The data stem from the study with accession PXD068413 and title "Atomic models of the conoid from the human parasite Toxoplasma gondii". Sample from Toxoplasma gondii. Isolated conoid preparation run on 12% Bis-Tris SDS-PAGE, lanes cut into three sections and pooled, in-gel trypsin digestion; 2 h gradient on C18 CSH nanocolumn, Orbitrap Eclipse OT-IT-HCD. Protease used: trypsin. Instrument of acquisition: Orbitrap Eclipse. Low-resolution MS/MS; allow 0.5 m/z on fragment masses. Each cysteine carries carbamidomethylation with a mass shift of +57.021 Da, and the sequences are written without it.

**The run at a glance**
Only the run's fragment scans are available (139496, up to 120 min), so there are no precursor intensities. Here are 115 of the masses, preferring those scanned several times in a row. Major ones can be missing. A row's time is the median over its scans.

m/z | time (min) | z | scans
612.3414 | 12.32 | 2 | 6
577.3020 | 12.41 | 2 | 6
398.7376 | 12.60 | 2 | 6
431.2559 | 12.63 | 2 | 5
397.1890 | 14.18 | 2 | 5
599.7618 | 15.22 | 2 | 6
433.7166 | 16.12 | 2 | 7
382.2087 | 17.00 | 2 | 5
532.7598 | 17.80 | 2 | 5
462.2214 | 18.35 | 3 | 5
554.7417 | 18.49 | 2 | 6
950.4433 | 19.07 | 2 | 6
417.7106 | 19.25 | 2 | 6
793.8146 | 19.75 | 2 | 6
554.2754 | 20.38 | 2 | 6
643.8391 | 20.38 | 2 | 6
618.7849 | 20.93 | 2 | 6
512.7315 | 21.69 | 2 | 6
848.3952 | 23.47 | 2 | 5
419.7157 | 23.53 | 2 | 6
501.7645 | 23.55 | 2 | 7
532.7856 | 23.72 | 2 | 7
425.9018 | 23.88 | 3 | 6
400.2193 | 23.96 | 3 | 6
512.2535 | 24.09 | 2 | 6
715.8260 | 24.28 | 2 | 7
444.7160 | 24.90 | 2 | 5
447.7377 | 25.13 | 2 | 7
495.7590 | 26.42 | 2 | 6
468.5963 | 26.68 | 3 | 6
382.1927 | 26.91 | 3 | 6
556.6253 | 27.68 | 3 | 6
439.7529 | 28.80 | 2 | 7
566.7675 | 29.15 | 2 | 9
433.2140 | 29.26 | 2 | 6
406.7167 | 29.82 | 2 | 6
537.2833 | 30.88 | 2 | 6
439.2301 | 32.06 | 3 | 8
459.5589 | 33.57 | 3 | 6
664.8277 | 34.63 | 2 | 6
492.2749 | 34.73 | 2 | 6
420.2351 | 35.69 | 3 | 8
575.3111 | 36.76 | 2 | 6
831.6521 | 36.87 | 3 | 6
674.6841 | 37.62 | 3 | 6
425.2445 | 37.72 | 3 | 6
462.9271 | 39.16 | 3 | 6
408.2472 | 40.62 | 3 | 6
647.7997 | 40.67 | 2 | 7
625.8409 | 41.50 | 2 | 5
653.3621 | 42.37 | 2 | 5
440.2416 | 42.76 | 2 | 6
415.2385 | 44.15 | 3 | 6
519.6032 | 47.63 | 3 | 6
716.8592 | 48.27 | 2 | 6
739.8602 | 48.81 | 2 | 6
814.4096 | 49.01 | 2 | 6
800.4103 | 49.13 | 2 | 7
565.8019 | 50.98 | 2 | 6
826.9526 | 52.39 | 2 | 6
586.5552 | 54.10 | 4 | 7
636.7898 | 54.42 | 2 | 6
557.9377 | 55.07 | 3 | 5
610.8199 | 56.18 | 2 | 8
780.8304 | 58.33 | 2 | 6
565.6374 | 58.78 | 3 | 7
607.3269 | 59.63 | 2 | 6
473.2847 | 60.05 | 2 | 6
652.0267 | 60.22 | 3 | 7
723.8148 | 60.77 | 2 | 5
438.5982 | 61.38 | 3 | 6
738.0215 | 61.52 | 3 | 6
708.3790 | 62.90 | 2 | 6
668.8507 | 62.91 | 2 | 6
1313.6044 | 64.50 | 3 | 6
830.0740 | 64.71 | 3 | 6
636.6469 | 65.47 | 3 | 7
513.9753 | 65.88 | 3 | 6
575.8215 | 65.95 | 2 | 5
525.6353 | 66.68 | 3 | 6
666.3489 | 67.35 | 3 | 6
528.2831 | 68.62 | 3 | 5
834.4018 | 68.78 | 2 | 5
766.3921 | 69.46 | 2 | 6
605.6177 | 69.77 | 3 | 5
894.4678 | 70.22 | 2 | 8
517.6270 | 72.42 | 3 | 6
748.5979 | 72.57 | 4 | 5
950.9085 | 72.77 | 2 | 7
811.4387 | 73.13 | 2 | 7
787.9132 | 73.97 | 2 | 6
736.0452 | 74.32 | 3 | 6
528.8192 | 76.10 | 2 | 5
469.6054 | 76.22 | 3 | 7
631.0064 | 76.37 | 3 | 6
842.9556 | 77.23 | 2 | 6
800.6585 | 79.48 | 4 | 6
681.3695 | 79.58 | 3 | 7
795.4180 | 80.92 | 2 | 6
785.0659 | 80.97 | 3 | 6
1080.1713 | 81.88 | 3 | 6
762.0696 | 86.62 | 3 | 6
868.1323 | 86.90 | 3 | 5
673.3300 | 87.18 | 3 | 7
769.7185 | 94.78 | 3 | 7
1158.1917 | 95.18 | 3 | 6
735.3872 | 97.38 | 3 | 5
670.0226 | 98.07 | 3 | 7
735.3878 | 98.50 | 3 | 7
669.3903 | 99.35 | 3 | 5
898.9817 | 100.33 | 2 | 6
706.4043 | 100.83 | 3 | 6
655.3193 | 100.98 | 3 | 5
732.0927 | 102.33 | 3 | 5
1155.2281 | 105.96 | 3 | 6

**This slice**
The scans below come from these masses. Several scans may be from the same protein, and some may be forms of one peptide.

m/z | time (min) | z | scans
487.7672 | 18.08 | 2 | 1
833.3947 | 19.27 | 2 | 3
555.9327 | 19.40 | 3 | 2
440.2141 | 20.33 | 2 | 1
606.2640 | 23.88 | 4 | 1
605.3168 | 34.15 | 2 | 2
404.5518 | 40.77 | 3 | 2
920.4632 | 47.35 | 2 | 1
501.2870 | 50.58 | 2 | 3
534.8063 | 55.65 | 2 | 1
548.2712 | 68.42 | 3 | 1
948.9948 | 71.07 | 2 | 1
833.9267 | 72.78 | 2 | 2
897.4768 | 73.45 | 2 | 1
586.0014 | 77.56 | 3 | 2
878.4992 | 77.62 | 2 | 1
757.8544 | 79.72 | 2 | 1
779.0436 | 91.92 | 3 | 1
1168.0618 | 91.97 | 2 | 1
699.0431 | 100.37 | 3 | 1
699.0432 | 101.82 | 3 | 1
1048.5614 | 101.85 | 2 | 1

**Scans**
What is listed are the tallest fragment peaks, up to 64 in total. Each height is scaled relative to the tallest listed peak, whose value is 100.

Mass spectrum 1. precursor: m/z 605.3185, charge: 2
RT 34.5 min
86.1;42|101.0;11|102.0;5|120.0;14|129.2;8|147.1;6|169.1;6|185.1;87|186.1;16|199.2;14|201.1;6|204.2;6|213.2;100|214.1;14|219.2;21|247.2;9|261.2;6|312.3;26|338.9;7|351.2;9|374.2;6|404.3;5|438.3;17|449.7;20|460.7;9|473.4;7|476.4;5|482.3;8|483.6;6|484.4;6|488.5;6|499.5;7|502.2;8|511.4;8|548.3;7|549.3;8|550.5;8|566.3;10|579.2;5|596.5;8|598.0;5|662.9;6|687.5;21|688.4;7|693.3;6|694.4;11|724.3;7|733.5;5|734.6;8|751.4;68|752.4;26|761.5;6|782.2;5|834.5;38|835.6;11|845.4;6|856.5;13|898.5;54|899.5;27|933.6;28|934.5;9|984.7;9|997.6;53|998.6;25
Best hit: LVVFGQQSM[Oxidation]GK
Chance of being right: 99%
Close rivals: nothing close
Source protein: Arginyl-tRNA synthetase (TGME49_270690, S8GIW4)
Marked peaks:
| m/z | ion |
|---|---|
| 147.1 | y1 |
| 204.2 | y2 |
| 351.2 | y3 |
| 438.3 | y4 |
| 566.3 | y5 |
| 694.4 | y6 |
| 751.4 | y7 |
| 898.5 | y8 |
| 449.7 | y8++ |
| 997.6 | y9 |
| 213.2 | b2 |
| 312.3 | b3 |
| 129.2 | y1-H2O |
| 548.3 | y5-H2O |
| 549.3 | y5-NH3 |
| 733.5 | y7-H2O |
| 185.1 | a2 |
| 488.5 | a5 |
| 596.5 | p-H2O++ |
| 120.0 | F immonium |
| 752.4 | y7 isotope |
| 899.5 | y8 isotope |
| 998.6 | y9 isotope |

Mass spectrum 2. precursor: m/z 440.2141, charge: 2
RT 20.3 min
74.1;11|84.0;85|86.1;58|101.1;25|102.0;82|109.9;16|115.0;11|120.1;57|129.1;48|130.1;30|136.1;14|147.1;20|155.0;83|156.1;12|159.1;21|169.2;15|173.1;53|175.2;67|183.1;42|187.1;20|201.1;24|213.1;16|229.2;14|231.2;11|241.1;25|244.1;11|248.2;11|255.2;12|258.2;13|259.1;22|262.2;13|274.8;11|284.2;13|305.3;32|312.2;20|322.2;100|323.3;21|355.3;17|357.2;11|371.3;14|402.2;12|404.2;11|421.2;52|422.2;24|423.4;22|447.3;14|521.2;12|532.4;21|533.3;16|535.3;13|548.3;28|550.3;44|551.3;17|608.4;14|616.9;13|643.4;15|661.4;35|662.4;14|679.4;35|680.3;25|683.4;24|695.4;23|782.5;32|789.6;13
Best hit: EAEEVFR
Chance of being right: 99%
Close rivals: nothing close
Source protein: Arginyl-tRNA synthetase (TGME49_270690, S8GIW4)
Marked peaks:
| m/z | ion |
|---|---|
| 175.2 | y1 |
| 322.2 | y2 |
| 421.2 | y3 |
| 550.3 | y4 |
| 679.4 | y5 |
| 201.1 | b2 |
| 404.2 | y3-NH3 |
| 183.1 | b2-H2O |
| 312.2 | b3-H2O |
| 102.0 | a1 |
| 173.1 | a2 |
| 120.1 | F immonium |
| 551.3 | y4 isotope |

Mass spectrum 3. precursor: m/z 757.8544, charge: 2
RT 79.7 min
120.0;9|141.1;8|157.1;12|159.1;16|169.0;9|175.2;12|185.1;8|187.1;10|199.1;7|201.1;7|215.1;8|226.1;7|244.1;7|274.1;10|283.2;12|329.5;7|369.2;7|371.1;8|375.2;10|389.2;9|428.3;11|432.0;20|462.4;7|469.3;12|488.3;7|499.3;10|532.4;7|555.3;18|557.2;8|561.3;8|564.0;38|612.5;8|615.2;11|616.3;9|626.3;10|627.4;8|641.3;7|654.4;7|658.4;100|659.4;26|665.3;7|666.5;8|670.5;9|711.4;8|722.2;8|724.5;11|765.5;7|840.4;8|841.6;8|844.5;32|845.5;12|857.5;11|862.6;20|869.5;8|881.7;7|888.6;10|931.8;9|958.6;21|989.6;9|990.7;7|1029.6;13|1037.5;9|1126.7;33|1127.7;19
Best hit: ASDDPANWPWSLR
Chance of being right: 99%
Close rivals: nothing close
Source protein: Arginyl-tRNA synthetase (TGME49_270690, S8GIW4)
Marked peaks:
| m/z | ion |
|---|---|
| 175.2 | y1 |
| 375.2 | y3 |
| 561.3 | y4 |
| 658.4 | y5 |
| 844.5 | y6 |
| 958.6 | y7 |
| 1029.6 | y8 |
| 1126.7 | y9 |
| 564.0 | y9++ |
| 274.1 | b3 |
| 389.2 | b4 |
| 557.2 | b6 |
| 857.5 | b8 |
| 157.1 | y1-H2O |
| 612.5 | y10-H2O++ |
| 141.1 | b2-H2O |
| 371.1 | b4-H2O |
| 654.4 | b7-NH3 |
| 840.4 | b8-NH3 |
| 659.4 | y5 isotope |
| 845.5 | y6 isotope |
| 1127.7 | y9 isotope |

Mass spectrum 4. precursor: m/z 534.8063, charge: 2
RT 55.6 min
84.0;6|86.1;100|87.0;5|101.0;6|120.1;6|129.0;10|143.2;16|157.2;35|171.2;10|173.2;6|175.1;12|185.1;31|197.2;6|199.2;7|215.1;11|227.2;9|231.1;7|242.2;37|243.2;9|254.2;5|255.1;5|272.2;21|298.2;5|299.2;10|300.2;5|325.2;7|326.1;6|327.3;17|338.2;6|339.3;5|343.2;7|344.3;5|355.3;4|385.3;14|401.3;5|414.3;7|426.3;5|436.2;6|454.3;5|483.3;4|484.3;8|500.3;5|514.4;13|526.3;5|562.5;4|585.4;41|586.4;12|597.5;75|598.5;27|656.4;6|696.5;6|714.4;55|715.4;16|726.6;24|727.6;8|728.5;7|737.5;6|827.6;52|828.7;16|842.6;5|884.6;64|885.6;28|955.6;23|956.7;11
Best hit: LAGLEAEIPR
Chance of being right: 99%
Close rivals: nothing close
Source protein: Arginyl-tRNA synthetase (TGME49_270690, S8GIW4)
Marked peaks:
| m/z | ion |
|---|---|
| 175.1 | y1 |
| 272.2 | y2 |
| 385.3 | y3 |
| 514.4 | y4 |
| 585.4 | y5 |
| 714.4 | y6 |
| 827.6 | y7 |
| 414.3 | y7++ |
| 884.6 | y8 |
| 955.6 | y9 |
| 185.1 | b2 |
| 242.2 | b3 |
| 355.3 | b4 |
| 484.3 | b5 |
| 254.2 | y2-H2O |
| 255.1 | y2-NH3 |
| 696.5 | y6-H2O |
| 327.3 | a4 |
| 656.4 | a7 |
| 157.2 | a2 or y1-H2O |
| 586.4 | y5 isotope |
| 715.4 | y6 isotope |
| 828.7 | y7 isotope |
| 885.6 | y8 isotope |
| 956.7 | y9 isotope |

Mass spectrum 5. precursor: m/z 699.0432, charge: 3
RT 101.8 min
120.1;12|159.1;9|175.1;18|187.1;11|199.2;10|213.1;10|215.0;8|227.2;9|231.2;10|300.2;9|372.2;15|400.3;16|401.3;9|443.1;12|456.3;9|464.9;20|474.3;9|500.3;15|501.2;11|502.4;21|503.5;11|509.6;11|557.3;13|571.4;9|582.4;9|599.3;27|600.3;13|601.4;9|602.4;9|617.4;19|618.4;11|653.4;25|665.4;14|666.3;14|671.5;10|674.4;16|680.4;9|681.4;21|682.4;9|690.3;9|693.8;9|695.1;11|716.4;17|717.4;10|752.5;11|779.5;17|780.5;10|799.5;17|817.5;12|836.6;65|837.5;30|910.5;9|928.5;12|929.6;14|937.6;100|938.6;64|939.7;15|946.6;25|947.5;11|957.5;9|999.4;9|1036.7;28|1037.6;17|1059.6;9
Best hit: ELM[Oxidation]QVVTELVTGNYTIIR
Chance of being right: 99%
Close rivals: nothing close
Source protein: Arginyl-tRNA synthetase (TGME49_270690, S8GIW4)
Marked peaks:
| m/z | ion |
|---|---|
| 175.1 | y1 |
| 502.4 | y4 |
| 665.4 | y5 |
| 779.5 | y6 |
| 836.6 | y7 |
| 937.6 | y8 |
| 1036.7 | y9 |
| 617.4 | b5 |
| 716.4 | b6 |
| 817.5 | b7 |
| 946.6 | b8 |
| 1059.6 | b9 |
| 372.2 | b3-H2O |
| 500.3 | b4-H2O |
| 599.3 | b5-H2O |
| 799.5 | b7-H2O |
| 928.5 | b8-H2O |
| 717.4 | b6 isotope |
| 780.5 | y6 isotope |
| 837.5 | y7 isotope |
| 938.6 | y8 isotope |
| 947.5 | b8 isotope |
| 1037.6 | y9 isotope |

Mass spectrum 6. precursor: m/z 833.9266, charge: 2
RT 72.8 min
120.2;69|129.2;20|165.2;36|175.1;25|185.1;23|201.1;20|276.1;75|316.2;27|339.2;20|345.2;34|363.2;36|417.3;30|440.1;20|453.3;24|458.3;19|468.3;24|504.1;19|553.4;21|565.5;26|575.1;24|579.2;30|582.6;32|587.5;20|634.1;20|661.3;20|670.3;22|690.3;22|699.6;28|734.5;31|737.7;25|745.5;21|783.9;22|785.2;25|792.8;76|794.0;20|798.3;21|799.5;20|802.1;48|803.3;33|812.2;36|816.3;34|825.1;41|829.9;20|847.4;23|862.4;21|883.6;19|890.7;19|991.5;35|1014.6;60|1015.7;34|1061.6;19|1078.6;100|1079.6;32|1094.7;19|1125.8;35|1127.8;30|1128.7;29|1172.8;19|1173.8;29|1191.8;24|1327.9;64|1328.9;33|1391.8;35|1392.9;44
Best hit: FQSLLSEQM[Oxidation]GILER
Chance of being right: 99%
Close rivals: nothing close
Source protein: Arginyl-tRNA synthetase (TGME49_270690, S8GIW4)
Marked peaks:
| m/z | ion |
|---|---|
| 175.1 | y1 |
| 417.3 | y3 |
| 734.5 | y6 |
| 862.4 | y7 |
| 991.5 | y8 |
| 1078.6 | y9 |
| 1391.8 | y12 |
| 276.1 | b2 |
| 363.2 | b3 |
| 1061.6 | y9-NH3 |
| 345.2 | b3-H2O |
| 458.3 | b4-H2O |
| 587.5 | y5 or y10-H2O++ |
| 825.1 | p-H2O++ |
| 1079.6 | y9 isotope |

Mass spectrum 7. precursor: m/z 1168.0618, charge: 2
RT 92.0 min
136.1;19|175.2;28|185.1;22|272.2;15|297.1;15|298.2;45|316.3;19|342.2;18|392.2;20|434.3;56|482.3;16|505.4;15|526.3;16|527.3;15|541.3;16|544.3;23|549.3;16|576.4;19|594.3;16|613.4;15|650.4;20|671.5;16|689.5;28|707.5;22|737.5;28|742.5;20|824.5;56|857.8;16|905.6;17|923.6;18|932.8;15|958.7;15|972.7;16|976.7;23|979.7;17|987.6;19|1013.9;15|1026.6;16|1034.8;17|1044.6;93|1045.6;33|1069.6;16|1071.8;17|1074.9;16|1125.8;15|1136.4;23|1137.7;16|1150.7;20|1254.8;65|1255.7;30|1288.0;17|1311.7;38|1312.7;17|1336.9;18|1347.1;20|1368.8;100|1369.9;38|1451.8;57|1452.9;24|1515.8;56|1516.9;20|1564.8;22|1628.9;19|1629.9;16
Best hit: TTLLDYIM[Oxidation]GGPIGYSSTDTGTR
Chance of being right: 99%
Close rivals: nothing close
Source protein: Arginyl-tRNA synthetase (TGME49_270690, S8GIW4)
Marked peaks:
| m/z | ion |
|---|---|
| 434.3 | y4 |
| 549.3 | y5 |
| 650.4 | y6 |
| 737.5 | y7 |
| 824.5 | y8 |
| 987.6 | y9 |
| 1044.6 | y10 |
| 1254.8 | y12 |
| 1311.7 | y13 |
| 1368.8 | y14 |
| 1515.8 | y15 |
| 1628.9 | y16 |
| 316.3 | b3 |
| 544.3 | b5 |
| 707.5 | b6 |
| 1026.6 | y10-H2O |
| 185.1 | b2-H2O |
| 298.2 | b3-H2O |
| 526.3 | b5-H2O |
| 689.5 | b6-H2O |
| 1150.7 | a11 |
| 175.2 | a2 or y1 |
| 136.1 | Y immonium |
| 1045.6 | y10 isotope |
| 1255.7 | y12 isotope |
| 1312.7 | y13 isotope |
| 1369.9 | y14 isotope |
| 1516.9 | y15 isotope |
| 1629.9 | y16 isotope |

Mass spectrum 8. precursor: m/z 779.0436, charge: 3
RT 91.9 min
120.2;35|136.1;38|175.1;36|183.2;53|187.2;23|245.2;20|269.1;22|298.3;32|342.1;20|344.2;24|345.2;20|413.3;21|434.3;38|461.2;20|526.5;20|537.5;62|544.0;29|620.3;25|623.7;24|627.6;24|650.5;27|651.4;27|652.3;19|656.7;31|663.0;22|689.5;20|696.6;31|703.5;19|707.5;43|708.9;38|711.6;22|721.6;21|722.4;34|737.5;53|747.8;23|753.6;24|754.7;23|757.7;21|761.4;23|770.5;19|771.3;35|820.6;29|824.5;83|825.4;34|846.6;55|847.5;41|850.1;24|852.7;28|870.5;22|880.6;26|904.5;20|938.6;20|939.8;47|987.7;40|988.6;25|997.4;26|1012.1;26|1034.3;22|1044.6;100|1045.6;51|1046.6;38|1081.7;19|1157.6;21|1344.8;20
The same neutral mass as scan 7, at another charge and at about the same time. Shared peaks include scan 7's b6, y4, y6, y7, y8, y9 and y10.
Best hit: TTLLDYIM[Oxidation]GGPIGYSSTDTGTR
Chance of being right: 99%
Close rivals: nothing close
Source protein: Arginyl-tRNA synthetase (TGME49_270690, S8GIW4)
Marked peaks:
| m/z | ion |
|---|---|
| 434.3 | y4 |
| 650.5 | y6 |
| 737.5 | y7 |
| 824.5 | y8 |
| 987.7 | y9 |
| 1044.6 | y10 |
| 1157.6 | y11 |
| 656.7 | y13++ |
| 707.5 | b6 |
| 820.6 | b7 |
| 1081.7 | b10 |
| 298.3 | b3-H2O |
| 526.5 | b5-H2O |
| 689.5 | b6-H2O |
| 747.8 | b14-H2O++ |
| 175.1 | y1 or a2 |
| 136.1 | Y immonium |
| 825.4 | y8 isotope |
| 988.6 | y9 isotope |
| 1045.6 | y10 isotope |

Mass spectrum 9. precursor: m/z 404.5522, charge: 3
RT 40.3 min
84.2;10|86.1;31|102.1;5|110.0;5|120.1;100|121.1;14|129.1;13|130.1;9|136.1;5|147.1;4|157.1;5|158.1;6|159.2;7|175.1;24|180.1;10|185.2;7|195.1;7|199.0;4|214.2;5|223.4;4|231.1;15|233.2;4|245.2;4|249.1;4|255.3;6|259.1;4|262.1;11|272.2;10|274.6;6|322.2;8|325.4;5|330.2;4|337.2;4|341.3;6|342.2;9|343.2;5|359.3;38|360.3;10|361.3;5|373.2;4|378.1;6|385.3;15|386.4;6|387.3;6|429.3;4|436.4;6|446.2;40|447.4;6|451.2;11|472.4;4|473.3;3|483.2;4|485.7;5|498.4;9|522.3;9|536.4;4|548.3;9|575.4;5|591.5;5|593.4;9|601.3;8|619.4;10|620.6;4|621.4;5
Best hit: KLTEFFSPSR
Chance of being right: 98%
Close rivals: nothing close
Source protein: Arginyl-tRNA synthetase (TGME49_270690, S8GIW4)
Marked peaks:
| m/z | ion |
|---|---|
| 175.1 | y1 |
| 262.1 | y2 |
| 359.3 | y3 |
| 180.1 | y3++ |
| 446.2 | y4 |
| 593.4 | y5 |
| 472.4 | b4 |
| 619.4 | b5 |
| 342.2 | y3-NH3 |
| 601.3 | b5-H2O |
| 214.2 | a2 |
| 86.1 | L/I immonium |
| 120.1 | F immonium |
| 360.3 | y3 isotope |
| 447.4 | y4 isotope |
| 620.6 | b5 isotope |

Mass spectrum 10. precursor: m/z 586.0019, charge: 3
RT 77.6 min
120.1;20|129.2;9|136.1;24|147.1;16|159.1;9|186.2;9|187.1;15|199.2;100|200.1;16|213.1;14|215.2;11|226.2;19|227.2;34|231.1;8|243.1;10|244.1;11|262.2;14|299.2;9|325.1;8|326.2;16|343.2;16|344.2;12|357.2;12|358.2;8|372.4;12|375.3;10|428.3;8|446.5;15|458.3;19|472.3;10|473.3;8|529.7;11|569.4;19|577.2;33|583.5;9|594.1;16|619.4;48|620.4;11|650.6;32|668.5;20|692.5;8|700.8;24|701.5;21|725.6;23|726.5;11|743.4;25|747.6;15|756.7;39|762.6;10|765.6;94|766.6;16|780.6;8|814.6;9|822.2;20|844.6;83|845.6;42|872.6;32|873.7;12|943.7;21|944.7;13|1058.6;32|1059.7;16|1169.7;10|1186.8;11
Best hit: LLETLQDVPKPFLDK
Chance of being right: 99%
Close rivals: nothing close
Source protein: Arginyl-tRNA synthetase (TGME49_270690, S8GIW4)
Marked peaks:
| m/z | ion |
|---|---|
| 147.1 | y1 |
| 262.2 | y2 |
| 375.3 | y3 |
| 619.4 | y5 |
| 747.6 | y6 |
| 844.6 | y7 |
| 943.7 | y8 |
| 472.3 | y8++ |
| 1058.6 | y9 |
| 1186.8 | y10 |
| 594.1 | y10++ |
| 650.6 | y11++ |
| 700.8 | y12++ |
| 765.6 | y13++ |
| 822.2 | y14++ |
| 227.2 | b2 |
| 569.4 | b10++ |
| 129.2 | y1-H2O |
| 244.1 | y2-H2O |
| 357.2 | y3-H2O |
| 756.7 | y13-H2O++ |
| 199.2 | a2 |
| 120.1 | F immonium |
| 620.4 | y5 isotope |
| 845.6 | y7 isotope |
| 944.7 | y8 isotope |
| 1059.7 | y9 isotope |

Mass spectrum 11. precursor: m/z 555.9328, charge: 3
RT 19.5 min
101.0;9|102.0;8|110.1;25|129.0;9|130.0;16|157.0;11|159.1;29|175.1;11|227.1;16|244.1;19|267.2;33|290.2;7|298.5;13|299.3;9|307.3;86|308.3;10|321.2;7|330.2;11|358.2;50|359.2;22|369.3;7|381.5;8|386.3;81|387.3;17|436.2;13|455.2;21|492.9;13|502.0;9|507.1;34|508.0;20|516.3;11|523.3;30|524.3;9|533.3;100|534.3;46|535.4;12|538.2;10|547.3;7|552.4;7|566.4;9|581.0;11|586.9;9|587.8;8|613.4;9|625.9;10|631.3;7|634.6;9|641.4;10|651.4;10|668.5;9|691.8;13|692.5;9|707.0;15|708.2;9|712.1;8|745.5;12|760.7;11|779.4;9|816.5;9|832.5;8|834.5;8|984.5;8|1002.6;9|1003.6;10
Best hit: ASQHSSFSSTLPSSSR
Chance of being right: 90%
Close rivals: nothing close
Source protein: Arginyl-tRNA synthetase (TGME49_270690, S8GIW4)
Marked peaks:
| m/z | ion |
|---|---|
| 175.1 | y1 |
| 436.2 | y4 |
| 533.3 | y5 |
| 267.2 | y5++ |
| 834.5 | y8 |
| 159.1 | b2 |
| 832.5 | b8 |
| 157.0 | y1-H2O |
| 516.3 | y5-NH3 |
| 745.5 | b7 or y14-H2O++ |
| 110.1 | H immonium |
| 534.3 | y5 isotope |

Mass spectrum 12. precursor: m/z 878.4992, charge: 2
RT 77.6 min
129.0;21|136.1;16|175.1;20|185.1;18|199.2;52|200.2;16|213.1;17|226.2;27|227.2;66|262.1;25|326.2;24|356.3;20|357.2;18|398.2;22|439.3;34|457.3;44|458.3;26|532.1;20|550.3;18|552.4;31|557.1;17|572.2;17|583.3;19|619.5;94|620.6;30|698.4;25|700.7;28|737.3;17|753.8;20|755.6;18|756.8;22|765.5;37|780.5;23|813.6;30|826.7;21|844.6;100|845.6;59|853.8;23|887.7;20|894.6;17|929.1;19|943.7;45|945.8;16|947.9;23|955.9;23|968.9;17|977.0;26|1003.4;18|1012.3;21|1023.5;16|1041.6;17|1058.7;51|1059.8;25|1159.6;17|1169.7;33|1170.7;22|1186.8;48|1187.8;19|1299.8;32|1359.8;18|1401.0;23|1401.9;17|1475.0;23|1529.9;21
The same neutral mass as scan 10, in a different charge state and at about the same time. The peaks in common include that scan's b2, y2, y5, y7, y8, y9, y10 and y13++.
Best hit: LLETLQDVPKPFLDK
Chance of being right: 99%
Close rivals: nothing close
Source protein: Arginyl-tRNA synthetase (TGME49_270690, S8GIW4)
Marked peaks:
| m/z | ion |
|---|---|
| 262.1 | y2 |
| 619.5 | y5 |
| 844.6 | y7 |
| 943.7 | y8 |
| 1058.7 | y9 |
| 1186.8 | y10 |
| 1299.8 | y11 |
| 1401.0 | y12 |
| 1529.9 | y13 |
| 765.5 | y13++ |
| 227.2 | b2 |
| 356.3 | b3 |
| 457.3 | b4 |
| 698.4 | b6 |
| 813.6 | b7 |
| 1041.6 | y9-NH3 |
| 439.3 | b4-H2O |
| 552.4 | b5-H2O |
| 894.6 | b8-H2O |
| 199.2 | a2 |
| 620.6 | y5 isotope |
| 845.6 | y7 isotope |
| 1059.8 | y9 isotope |
| 1187.8 | y10 isotope |
| 1401.9 | y12 isotope |

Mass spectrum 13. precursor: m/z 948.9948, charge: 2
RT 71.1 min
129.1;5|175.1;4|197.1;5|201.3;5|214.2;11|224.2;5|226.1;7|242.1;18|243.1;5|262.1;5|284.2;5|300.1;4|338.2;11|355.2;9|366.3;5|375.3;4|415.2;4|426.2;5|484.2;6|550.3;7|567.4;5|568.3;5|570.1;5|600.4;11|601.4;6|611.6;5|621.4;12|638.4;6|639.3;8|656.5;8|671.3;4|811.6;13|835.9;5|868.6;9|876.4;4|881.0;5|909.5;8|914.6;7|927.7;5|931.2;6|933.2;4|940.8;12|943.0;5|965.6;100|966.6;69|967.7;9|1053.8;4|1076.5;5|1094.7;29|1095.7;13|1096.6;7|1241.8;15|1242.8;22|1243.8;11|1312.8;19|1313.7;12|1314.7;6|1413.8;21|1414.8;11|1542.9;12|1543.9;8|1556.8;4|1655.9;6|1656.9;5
Best hit: QLLETAFEPGPNPQLSR
Chance of being right: 99%
Close rivals: nothing close
Source protein: Arginyl-tRNA synthetase (TGME49_270690, S8GIW4)
Marked peaks:
| m/z | ion |
|---|---|
| 262.1 | y2 |
| 375.3 | y3 |
| 600.4 | y5 |
| 811.6 | y7 |
| 868.6 | y8 |
| 965.6 | y9 |
| 1094.7 | y10 |
| 1241.8 | y11 |
| 621.4 | y11++ |
| 1312.8 | y12 |
| 1413.8 | y13 |
| 1542.9 | y14 |
| 1655.9 | y15 |
| 242.1 | b2 |
| 355.2 | b3 |
| 656.5 | b6 |
| 224.2 | b2-H2O |
| 567.4 | b5-H2O |
| 568.3 | b5-NH3 |
| 638.4 | b6-H2O |
| 639.3 | b6-NH3 |
| 914.6 | b8-H2O |
| 214.2 | a2 |
| 601.4 | y5 isotope |
| 966.6 | y9 isotope |
| 1095.7 | y10 isotope |
| 1313.7 | y12 isotope |
| 1414.8 | y13 isotope |
| 1543.9 | y14 isotope |
| 1656.9 | y15 isotope |

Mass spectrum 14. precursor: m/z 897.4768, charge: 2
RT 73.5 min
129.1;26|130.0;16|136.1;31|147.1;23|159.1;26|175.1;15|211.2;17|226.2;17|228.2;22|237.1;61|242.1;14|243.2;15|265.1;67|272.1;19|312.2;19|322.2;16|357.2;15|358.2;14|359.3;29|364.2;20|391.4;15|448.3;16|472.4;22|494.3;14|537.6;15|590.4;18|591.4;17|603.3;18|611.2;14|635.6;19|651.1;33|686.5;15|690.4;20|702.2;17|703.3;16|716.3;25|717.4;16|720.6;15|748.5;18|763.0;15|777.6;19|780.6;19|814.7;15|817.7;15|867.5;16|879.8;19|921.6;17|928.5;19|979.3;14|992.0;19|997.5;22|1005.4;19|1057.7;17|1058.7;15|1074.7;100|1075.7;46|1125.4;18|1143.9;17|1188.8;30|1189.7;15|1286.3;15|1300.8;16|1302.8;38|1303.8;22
Best hit: TYVQNNPNDLYILVK
Chance of being right: 99%
Close rivals: nothing close
Source protein: Arginyl-tRNA synthetase (TGME49_270690, S8GIW4)
Marked peaks:
| m/z | ion |
|---|---|
| 147.1 | y1 |
| 359.3 | y3 |
| 472.4 | y4 |
| 635.6 | y5 |
| 748.5 | y6 |
| 1074.7 | y9 |
| 1188.8 | y10 |
| 1302.8 | y11 |
| 265.1 | b2 |
| 364.2 | b3 |
| 720.6 | b6 |
| 129.1 | y1-H2O |
| 228.2 | y2-H2O |
| 1057.7 | y9-NH3 |
| 237.1 | a2 |
| 136.1 | Y immonium |
| 1075.7 | y9 isotope |
| 1189.7 | y10 isotope |
| 1303.8 | y11 isotope |

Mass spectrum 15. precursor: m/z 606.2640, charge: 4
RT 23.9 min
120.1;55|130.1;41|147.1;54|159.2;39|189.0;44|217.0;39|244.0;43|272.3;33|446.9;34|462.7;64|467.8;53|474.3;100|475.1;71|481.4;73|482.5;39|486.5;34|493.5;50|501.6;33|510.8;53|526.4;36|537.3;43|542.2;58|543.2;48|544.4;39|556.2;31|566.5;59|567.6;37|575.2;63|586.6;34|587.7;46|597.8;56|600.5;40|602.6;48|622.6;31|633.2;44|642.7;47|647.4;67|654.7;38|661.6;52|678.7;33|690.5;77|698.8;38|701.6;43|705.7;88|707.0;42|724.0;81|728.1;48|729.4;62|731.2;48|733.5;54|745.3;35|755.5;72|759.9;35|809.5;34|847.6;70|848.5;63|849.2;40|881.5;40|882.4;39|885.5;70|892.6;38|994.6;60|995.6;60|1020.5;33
Best hit: EREAGWNEADDEGPEAEHQPR
Chance of being right: 99%
Close rivals: nothing close
Source protein: Arginyl-tRNA synthetase (TGME49_270690, S8GIW4)
Marked peaks:
| m/z | ion |
|---|---|
| 272.3 | y2 |
| 537.3 | y4 |
| 1020.5 | y9 |
| 575.2 | y10++ |
| 633.2 | y11++ |
| 690.5 | y12++ |
| 847.6 | y15++ |
| 729.4 | b6 |
| 159.2 | W immonium |

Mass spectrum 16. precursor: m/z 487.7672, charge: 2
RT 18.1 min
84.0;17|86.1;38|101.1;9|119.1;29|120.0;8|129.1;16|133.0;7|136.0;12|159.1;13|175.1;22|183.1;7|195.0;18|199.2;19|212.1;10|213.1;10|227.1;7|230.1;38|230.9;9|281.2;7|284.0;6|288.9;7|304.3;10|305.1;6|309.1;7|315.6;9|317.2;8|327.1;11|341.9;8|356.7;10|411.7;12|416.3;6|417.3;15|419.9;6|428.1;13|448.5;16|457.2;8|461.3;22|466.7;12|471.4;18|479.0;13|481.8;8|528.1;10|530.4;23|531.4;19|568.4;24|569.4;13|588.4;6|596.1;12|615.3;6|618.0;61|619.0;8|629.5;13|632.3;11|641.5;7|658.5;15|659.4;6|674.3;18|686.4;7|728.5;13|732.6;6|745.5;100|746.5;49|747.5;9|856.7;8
Best hit: TQSQLLER
Chance of being right: 99%
Close rivals: nothing close
Source protein: Arginyl-tRNA synthetase (TGME49_270690, S8GIW4)
Marked peaks:
| m/z | ion |
|---|---|
| 175.1 | y1 |
| 304.3 | y2 |
| 417.3 | y3 |
| 530.4 | y4 |
| 658.5 | y5 |
| 745.5 | y6 |
| 230.1 | b2 |
| 317.2 | b3 |
| 641.5 | y5-NH3 |
| 728.5 | y6-NH3 |
| 212.1 | b2-H2O |
| 479.0 | p-H2O++ |
| 86.1 | L/I immonium |
| 659.4 | y5 isotope |
| 746.5 | y6 isotope |

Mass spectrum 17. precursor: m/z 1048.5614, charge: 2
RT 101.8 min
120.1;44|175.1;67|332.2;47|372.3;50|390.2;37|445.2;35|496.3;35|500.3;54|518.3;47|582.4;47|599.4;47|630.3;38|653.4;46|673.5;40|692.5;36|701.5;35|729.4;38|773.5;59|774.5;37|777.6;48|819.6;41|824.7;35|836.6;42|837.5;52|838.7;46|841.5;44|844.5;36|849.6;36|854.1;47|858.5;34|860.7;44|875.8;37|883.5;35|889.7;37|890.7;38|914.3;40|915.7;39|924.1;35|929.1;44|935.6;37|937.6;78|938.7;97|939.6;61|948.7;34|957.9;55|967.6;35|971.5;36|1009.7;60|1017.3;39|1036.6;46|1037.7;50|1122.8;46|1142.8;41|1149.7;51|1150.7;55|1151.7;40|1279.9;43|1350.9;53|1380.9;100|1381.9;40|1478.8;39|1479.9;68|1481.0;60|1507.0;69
Best hit: ELM[Oxidation]QVVTELVTGNYTIIR at M+1
Chance of being right: 90%
Close rivals: nothing close
Source protein: Arginyl-tRNA synthetase (TGME49_270690, S8GIW4)
Marked peaks:
| m/z | ion |
|---|---|
| 175.1 | y1 |
| 836.6 | y7 |
| 937.6 | y8 |
| 1036.6 | y9 |
| 1149.7 | y10 |
| 1478.8 | y13 |
| 390.2 | b3 |
| 518.3 | b4 |
| 372.3 | b3-H2O |
| 500.3 | b4-H2O |
| 599.4 | b5-H2O |

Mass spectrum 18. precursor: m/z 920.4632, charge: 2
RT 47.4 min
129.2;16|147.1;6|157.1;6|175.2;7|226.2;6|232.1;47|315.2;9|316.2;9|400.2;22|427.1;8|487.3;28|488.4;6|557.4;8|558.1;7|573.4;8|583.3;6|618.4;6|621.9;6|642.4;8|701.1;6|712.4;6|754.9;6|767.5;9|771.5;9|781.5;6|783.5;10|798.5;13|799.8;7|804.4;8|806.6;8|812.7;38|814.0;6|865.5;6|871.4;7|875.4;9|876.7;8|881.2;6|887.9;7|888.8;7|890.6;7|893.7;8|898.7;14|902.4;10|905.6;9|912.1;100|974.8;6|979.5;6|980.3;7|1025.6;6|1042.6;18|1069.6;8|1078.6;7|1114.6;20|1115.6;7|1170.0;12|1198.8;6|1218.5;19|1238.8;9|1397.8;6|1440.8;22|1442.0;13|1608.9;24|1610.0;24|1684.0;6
Best hit: RQDLEESLAPVTGPDGR
Chance of being right: 99%
Close rivals: nothing close
Source protein: Arginyl-tRNA synthetase (TGME49_270690, S8GIW4)
Marked peaks:
| m/z | ion |
|---|---|
| 175.2 | y1 |
| 232.1 | y2 |
| 798.5 | y8 |
| 1069.6 | y11 |
| 1198.8 | y12 |
| 1440.8 | y14 |
| 1684.0 | y16 |
| 400.2 | b3 |
| 642.4 | b5 |
| 771.5 | b6 |
| 1042.6 | b9 |
| 1238.8 | b11 |
| 1608.9 | b15 |
| 157.1 | y1-H2O |
| 781.5 | y8-NH3 |
| 1025.6 | b9-NH3 |
| 129.2 | a1 |
| 1442.0 | y14 isotope |
| 1610.0 | b15 isotope |

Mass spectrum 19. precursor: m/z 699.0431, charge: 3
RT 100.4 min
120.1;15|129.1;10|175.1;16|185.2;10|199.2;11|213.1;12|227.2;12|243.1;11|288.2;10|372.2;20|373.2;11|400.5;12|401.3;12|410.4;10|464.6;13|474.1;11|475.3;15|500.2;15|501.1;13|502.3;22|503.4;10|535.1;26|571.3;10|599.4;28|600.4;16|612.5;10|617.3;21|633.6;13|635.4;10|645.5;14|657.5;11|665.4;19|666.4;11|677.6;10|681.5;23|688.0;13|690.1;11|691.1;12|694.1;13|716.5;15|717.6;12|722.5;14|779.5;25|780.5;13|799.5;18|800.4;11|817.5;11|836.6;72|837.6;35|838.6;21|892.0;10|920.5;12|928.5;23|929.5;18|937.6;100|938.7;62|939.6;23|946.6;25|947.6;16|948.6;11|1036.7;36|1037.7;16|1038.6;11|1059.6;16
The same precursor as scan 5. Recurring here: that scan's b9, y1, y4, y5, y6, y7, y8 and y9.
Best hit: ELM[Oxidation]QVVTELVTGNYTIIR
Chance of being right: 99%
Close rivals: nothing close
Source protein: Arginyl-tRNA synthetase (TGME49_270690, S8GIW4)
Marked peaks:
| m/z | ion |
|---|---|
| 175.1 | y1 |
| 288.2 | y2 |
| 401.3 | y3 |
| 502.3 | y4 |
| 665.4 | y5 |
| 779.5 | y6 |
| 836.6 | y7 |
| 937.6 | y8 |
| 1036.7 | y9 |
| 243.1 | b2 |
| 617.3 | b5 |
| 716.5 | b6 |
| 817.5 | b7 |
| 946.6 | b8 |
| 1059.6 | b9 |
| 920.5 | y8-NH3 |
| 372.2 | b3-H2O |
| 599.4 | b5-H2O |
| 799.5 | b7-H2O |
| 928.5 | b8-H2O |
| 666.4 | y5 isotope |
| 780.5 | y6 isotope |
| 837.6 | y7 isotope |
| 938.7 | y8 isotope |
| 947.6 | b8 isotope |
| 1037.7 | y9 isotope |

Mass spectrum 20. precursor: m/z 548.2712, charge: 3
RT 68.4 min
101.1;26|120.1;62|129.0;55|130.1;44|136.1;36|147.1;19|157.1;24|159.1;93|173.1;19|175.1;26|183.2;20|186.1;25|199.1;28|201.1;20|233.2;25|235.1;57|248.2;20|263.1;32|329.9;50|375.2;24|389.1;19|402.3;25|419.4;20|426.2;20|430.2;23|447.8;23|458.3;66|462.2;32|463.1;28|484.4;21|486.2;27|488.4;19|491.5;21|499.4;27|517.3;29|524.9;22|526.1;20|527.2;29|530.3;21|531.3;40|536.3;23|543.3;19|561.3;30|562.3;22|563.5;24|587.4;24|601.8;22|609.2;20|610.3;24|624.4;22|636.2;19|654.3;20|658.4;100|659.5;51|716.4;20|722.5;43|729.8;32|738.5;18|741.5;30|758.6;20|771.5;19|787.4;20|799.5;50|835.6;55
Relative to scan 3, this peptide measures about 128.10 Da heavier. Recurring here: scan 3's y1, y3, y4 and y5. Shifted by that mass: that scan's b3 to 402.3 (b4 here), b4 to 517.3 (b5 here).
Best hit: KASDDPANWPWSLR
Chance of being right: 99%
Close rivals: nothing close
Source protein: Arginyl-tRNA synthetase (TGME49_270690, S8GIW4)
Marked peaks:
| m/z | ion |
|---|---|
| 175.1 | y1 |
| 375.2 | y3 |
| 561.3 | y4 |
| 658.4 | y5 |
| 329.9 | y5++ |
| 722.5 | y12++ |
| 402.3 | b4 |
| 517.3 | b5 |
| 799.5 | b8 |
| 183.2 | b2-NH3 |
| 159.1 | W immonium |
| 659.5 | y5 isotope |

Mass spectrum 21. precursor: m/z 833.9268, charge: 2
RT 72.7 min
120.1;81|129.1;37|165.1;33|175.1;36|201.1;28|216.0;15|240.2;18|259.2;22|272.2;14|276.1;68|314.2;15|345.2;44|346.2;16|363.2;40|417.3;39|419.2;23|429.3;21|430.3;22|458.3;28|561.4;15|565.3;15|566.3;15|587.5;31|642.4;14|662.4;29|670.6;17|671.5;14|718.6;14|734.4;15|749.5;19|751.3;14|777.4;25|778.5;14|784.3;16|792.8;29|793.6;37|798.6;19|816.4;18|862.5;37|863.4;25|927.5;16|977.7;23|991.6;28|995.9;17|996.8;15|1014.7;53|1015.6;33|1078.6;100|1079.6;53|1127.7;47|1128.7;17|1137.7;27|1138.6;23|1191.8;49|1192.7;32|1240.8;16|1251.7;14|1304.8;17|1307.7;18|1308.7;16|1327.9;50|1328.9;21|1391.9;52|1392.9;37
The same precursor as scan 6 and at about the same time. Shared peaks include scan 6's b3, y1, y3, y6, y7, y8, y9 and y12.
Best hit: FQSLLSEQM[Oxidation]GILER
Chance of being right: 99%
Close rivals: nothing close
Source protein: Arginyl-tRNA synthetase (TGME49_270690, S8GIW4)
Marked peaks:
| m/z | ion |
|---|---|
| 175.1 | y1 |
| 417.3 | y3 |
| 587.5 | y5 |
| 734.4 | y6 |
| 862.5 | y7 |
| 991.6 | y8 |
| 1078.6 | y9 |
| 1191.8 | y10 |
| 1304.8 | y11 |
| 1391.9 | y12 |
| 276.1 | b2 |
| 363.2 | b3 |
| 1137.7 | b10 |
| 259.2 | b2-NH3 |
| 345.2 | b3-H2O |
| 458.3 | b4-H2O |
| 561.4 | a5 |
| 863.4 | y7 isotope |
| 1079.6 | y9 isotope |
| 1138.6 | b10 isotope |
| 1192.7 | y10 isotope |
| 1392.9 | y12 isotope |

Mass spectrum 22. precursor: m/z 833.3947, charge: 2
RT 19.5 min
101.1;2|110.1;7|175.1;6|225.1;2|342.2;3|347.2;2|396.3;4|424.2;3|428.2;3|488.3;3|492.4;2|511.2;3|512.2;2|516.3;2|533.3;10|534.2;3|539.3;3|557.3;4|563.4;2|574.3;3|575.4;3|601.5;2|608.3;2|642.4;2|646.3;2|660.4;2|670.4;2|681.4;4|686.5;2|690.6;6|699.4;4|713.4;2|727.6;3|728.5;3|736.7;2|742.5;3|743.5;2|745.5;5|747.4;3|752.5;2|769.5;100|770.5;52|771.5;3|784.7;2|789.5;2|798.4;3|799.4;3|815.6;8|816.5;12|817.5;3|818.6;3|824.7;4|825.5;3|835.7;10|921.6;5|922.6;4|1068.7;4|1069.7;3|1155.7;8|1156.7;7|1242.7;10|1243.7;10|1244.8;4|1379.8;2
Best hit: ASQHSSFSSTLPSSSR
Chance of being right: 99%
Close rivals: nothing close
Source protein: Arginyl-tRNA synthetase (TGME49_270690, S8GIW4)
Marked peaks:
| m/z | ion |
|---|---|
| 175.1 | y1 |
| 533.3 | y5 |
| 646.3 | y6 |
| 747.4 | y7 |
| 921.6 | y9 |
| 1068.7 | y10 |
| 1155.7 | y11 |
| 1242.7 | y12 |
| 1379.8 | y13 |
| 690.6 | y13++ |
| 424.2 | b4 |
| 511.2 | b5 |
| 516.3 | y5-NH3 |
| 816.5 | y8-H2O |
| 396.3 | a4 |
| 110.1 | H immonium |
| 534.2 | y5 isotope |
| 922.6 | y9 isotope |
| 1069.7 | y10 isotope |
| 1156.7 | y11 isotope |
| 1243.7 | y12 isotope |

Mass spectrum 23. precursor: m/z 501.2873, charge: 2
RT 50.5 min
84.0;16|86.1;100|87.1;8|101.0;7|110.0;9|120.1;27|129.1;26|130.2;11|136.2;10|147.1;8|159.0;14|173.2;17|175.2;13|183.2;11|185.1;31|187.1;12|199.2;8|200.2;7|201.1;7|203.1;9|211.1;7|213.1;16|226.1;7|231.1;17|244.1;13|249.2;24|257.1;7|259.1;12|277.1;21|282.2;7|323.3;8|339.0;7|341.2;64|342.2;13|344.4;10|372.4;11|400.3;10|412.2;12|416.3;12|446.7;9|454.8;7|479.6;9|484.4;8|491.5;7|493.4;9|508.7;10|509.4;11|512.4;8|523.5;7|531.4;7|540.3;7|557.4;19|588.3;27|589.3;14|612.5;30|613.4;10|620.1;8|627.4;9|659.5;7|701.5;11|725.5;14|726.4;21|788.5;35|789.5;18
Best hit: EFILSAPPK
Chance of being right: 99%
Close rivals: nothing close
Source protein: Arginyl-tRNA synthetase (TGME49_270690, S8GIW4)
Marked peaks:
| m/z | ion |
|---|---|
| 147.1 | y1 |
| 244.1 | y2 |
| 341.2 | y3 |
| 412.2 | y4 |
| 612.5 | y6 |
| 725.5 | y7 |
| 277.1 | b2 |
| 129.1 | y1-H2O |
| 323.3 | y3-H2O |
| 259.1 | b2-H2O |
| 249.2 | a2 |
| 86.1 | L/I immonium |
| 120.1 | F immonium |
| 613.4 | y6 isotope |

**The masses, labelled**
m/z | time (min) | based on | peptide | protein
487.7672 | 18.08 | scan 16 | TQSQLLER | Arginyl-tRNA synthetase (S8GIW4)
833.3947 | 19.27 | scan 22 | ASQHSSFSSTLPSSSR | Arginyl-tRNA synthetase (S8GIW4)
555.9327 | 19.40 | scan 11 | ASQHSSFSSTLPSSSR | Arginyl-tRNA synthetase (S8GIW4)
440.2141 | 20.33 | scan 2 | EAEEVFR | Arginyl-tRNA synthetase (S8GIW4)
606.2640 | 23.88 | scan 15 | EREAGWNEADDEGPEAEHQPR | Arginyl-tRNA synthetase (S8GIW4)
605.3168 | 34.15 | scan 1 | LVVFGQQSM[Oxidation]GK | Arginyl-tRNA synthetase (S8GIW4)
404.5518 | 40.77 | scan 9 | KLTEFFSPSR | Arginyl-tRNA synthetase (S8GIW4)
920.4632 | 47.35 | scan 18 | RQDLEESLAPVTGPDGR | Arginyl-tRNA synthetase (S8GIW4)
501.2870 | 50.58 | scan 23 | EFILSAPPK | Arginyl-tRNA synthetase (S8GIW4)
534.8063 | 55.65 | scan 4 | LAGLEAEIPR | Arginyl-tRNA synthetase (S8GIW4)
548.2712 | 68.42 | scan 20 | KASDDPANWPWSLR | Arginyl-tRNA synthetase (S8GIW4)
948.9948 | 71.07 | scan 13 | QLLETAFEPGPNPQLSR | Arginyl-tRNA synthetase (S8GIW4)
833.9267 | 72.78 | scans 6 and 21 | FQSLLSEQM[Oxidation]GILER | Arginyl-tRNA synthetase (S8GIW4)
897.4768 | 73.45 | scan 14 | TYVQNNPNDLYILVK | Arginyl-tRNA synthetase (S8GIW4)
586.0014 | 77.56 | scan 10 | LLETLQDVPKPFLDK | Arginyl-tRNA synthetase (S8GIW4)
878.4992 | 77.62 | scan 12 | LLETLQDVPKPFLDK | Arginyl-tRNA synthetase (S8GIW4)
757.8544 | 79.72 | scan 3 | ASDDPANWPWSLR | Arginyl-tRNA synthetase (S8GIW4)
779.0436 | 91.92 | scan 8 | TTLLDYIM[Oxidation]GGPIGYSSTDTGTR | Arginyl-tRNA synthetase (S8GIW4)
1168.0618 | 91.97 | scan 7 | TTLLDYIM[Oxidation]GGPIGYSSTDTGTR | Arginyl-tRNA synthetase (S8GIW4)
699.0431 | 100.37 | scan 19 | ELM[Oxidation]QVVTELVTGNYTIIR | Arginyl-tRNA synthetase (S8GIW4)
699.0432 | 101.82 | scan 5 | ELM[Oxidation]QVVTELVTGNYTIIR | Arginyl-tRNA synthetase (S8GIW4)
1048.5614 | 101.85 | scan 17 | ELM[Oxidation]QVVTELVTGNYTIIR at M+1 | Arginyl-tRNA synthetase (S8GIW4)

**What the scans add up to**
- Scans 1, 2, 3, 4, 5, 6, 7, 8, 9, 10, 11, 12, 13, 14, 15, 16, 17, 18, 19, 20, 21, 22 and 23: 17 peptides of Arginyl-tRNA synthetase (TGME49_270690, S8GIW4). These scans cover residues 25-76, 109-151, 238-275, 304-311, 365-391, 400-413, 451-468 and 514-537 of its 1174 residues.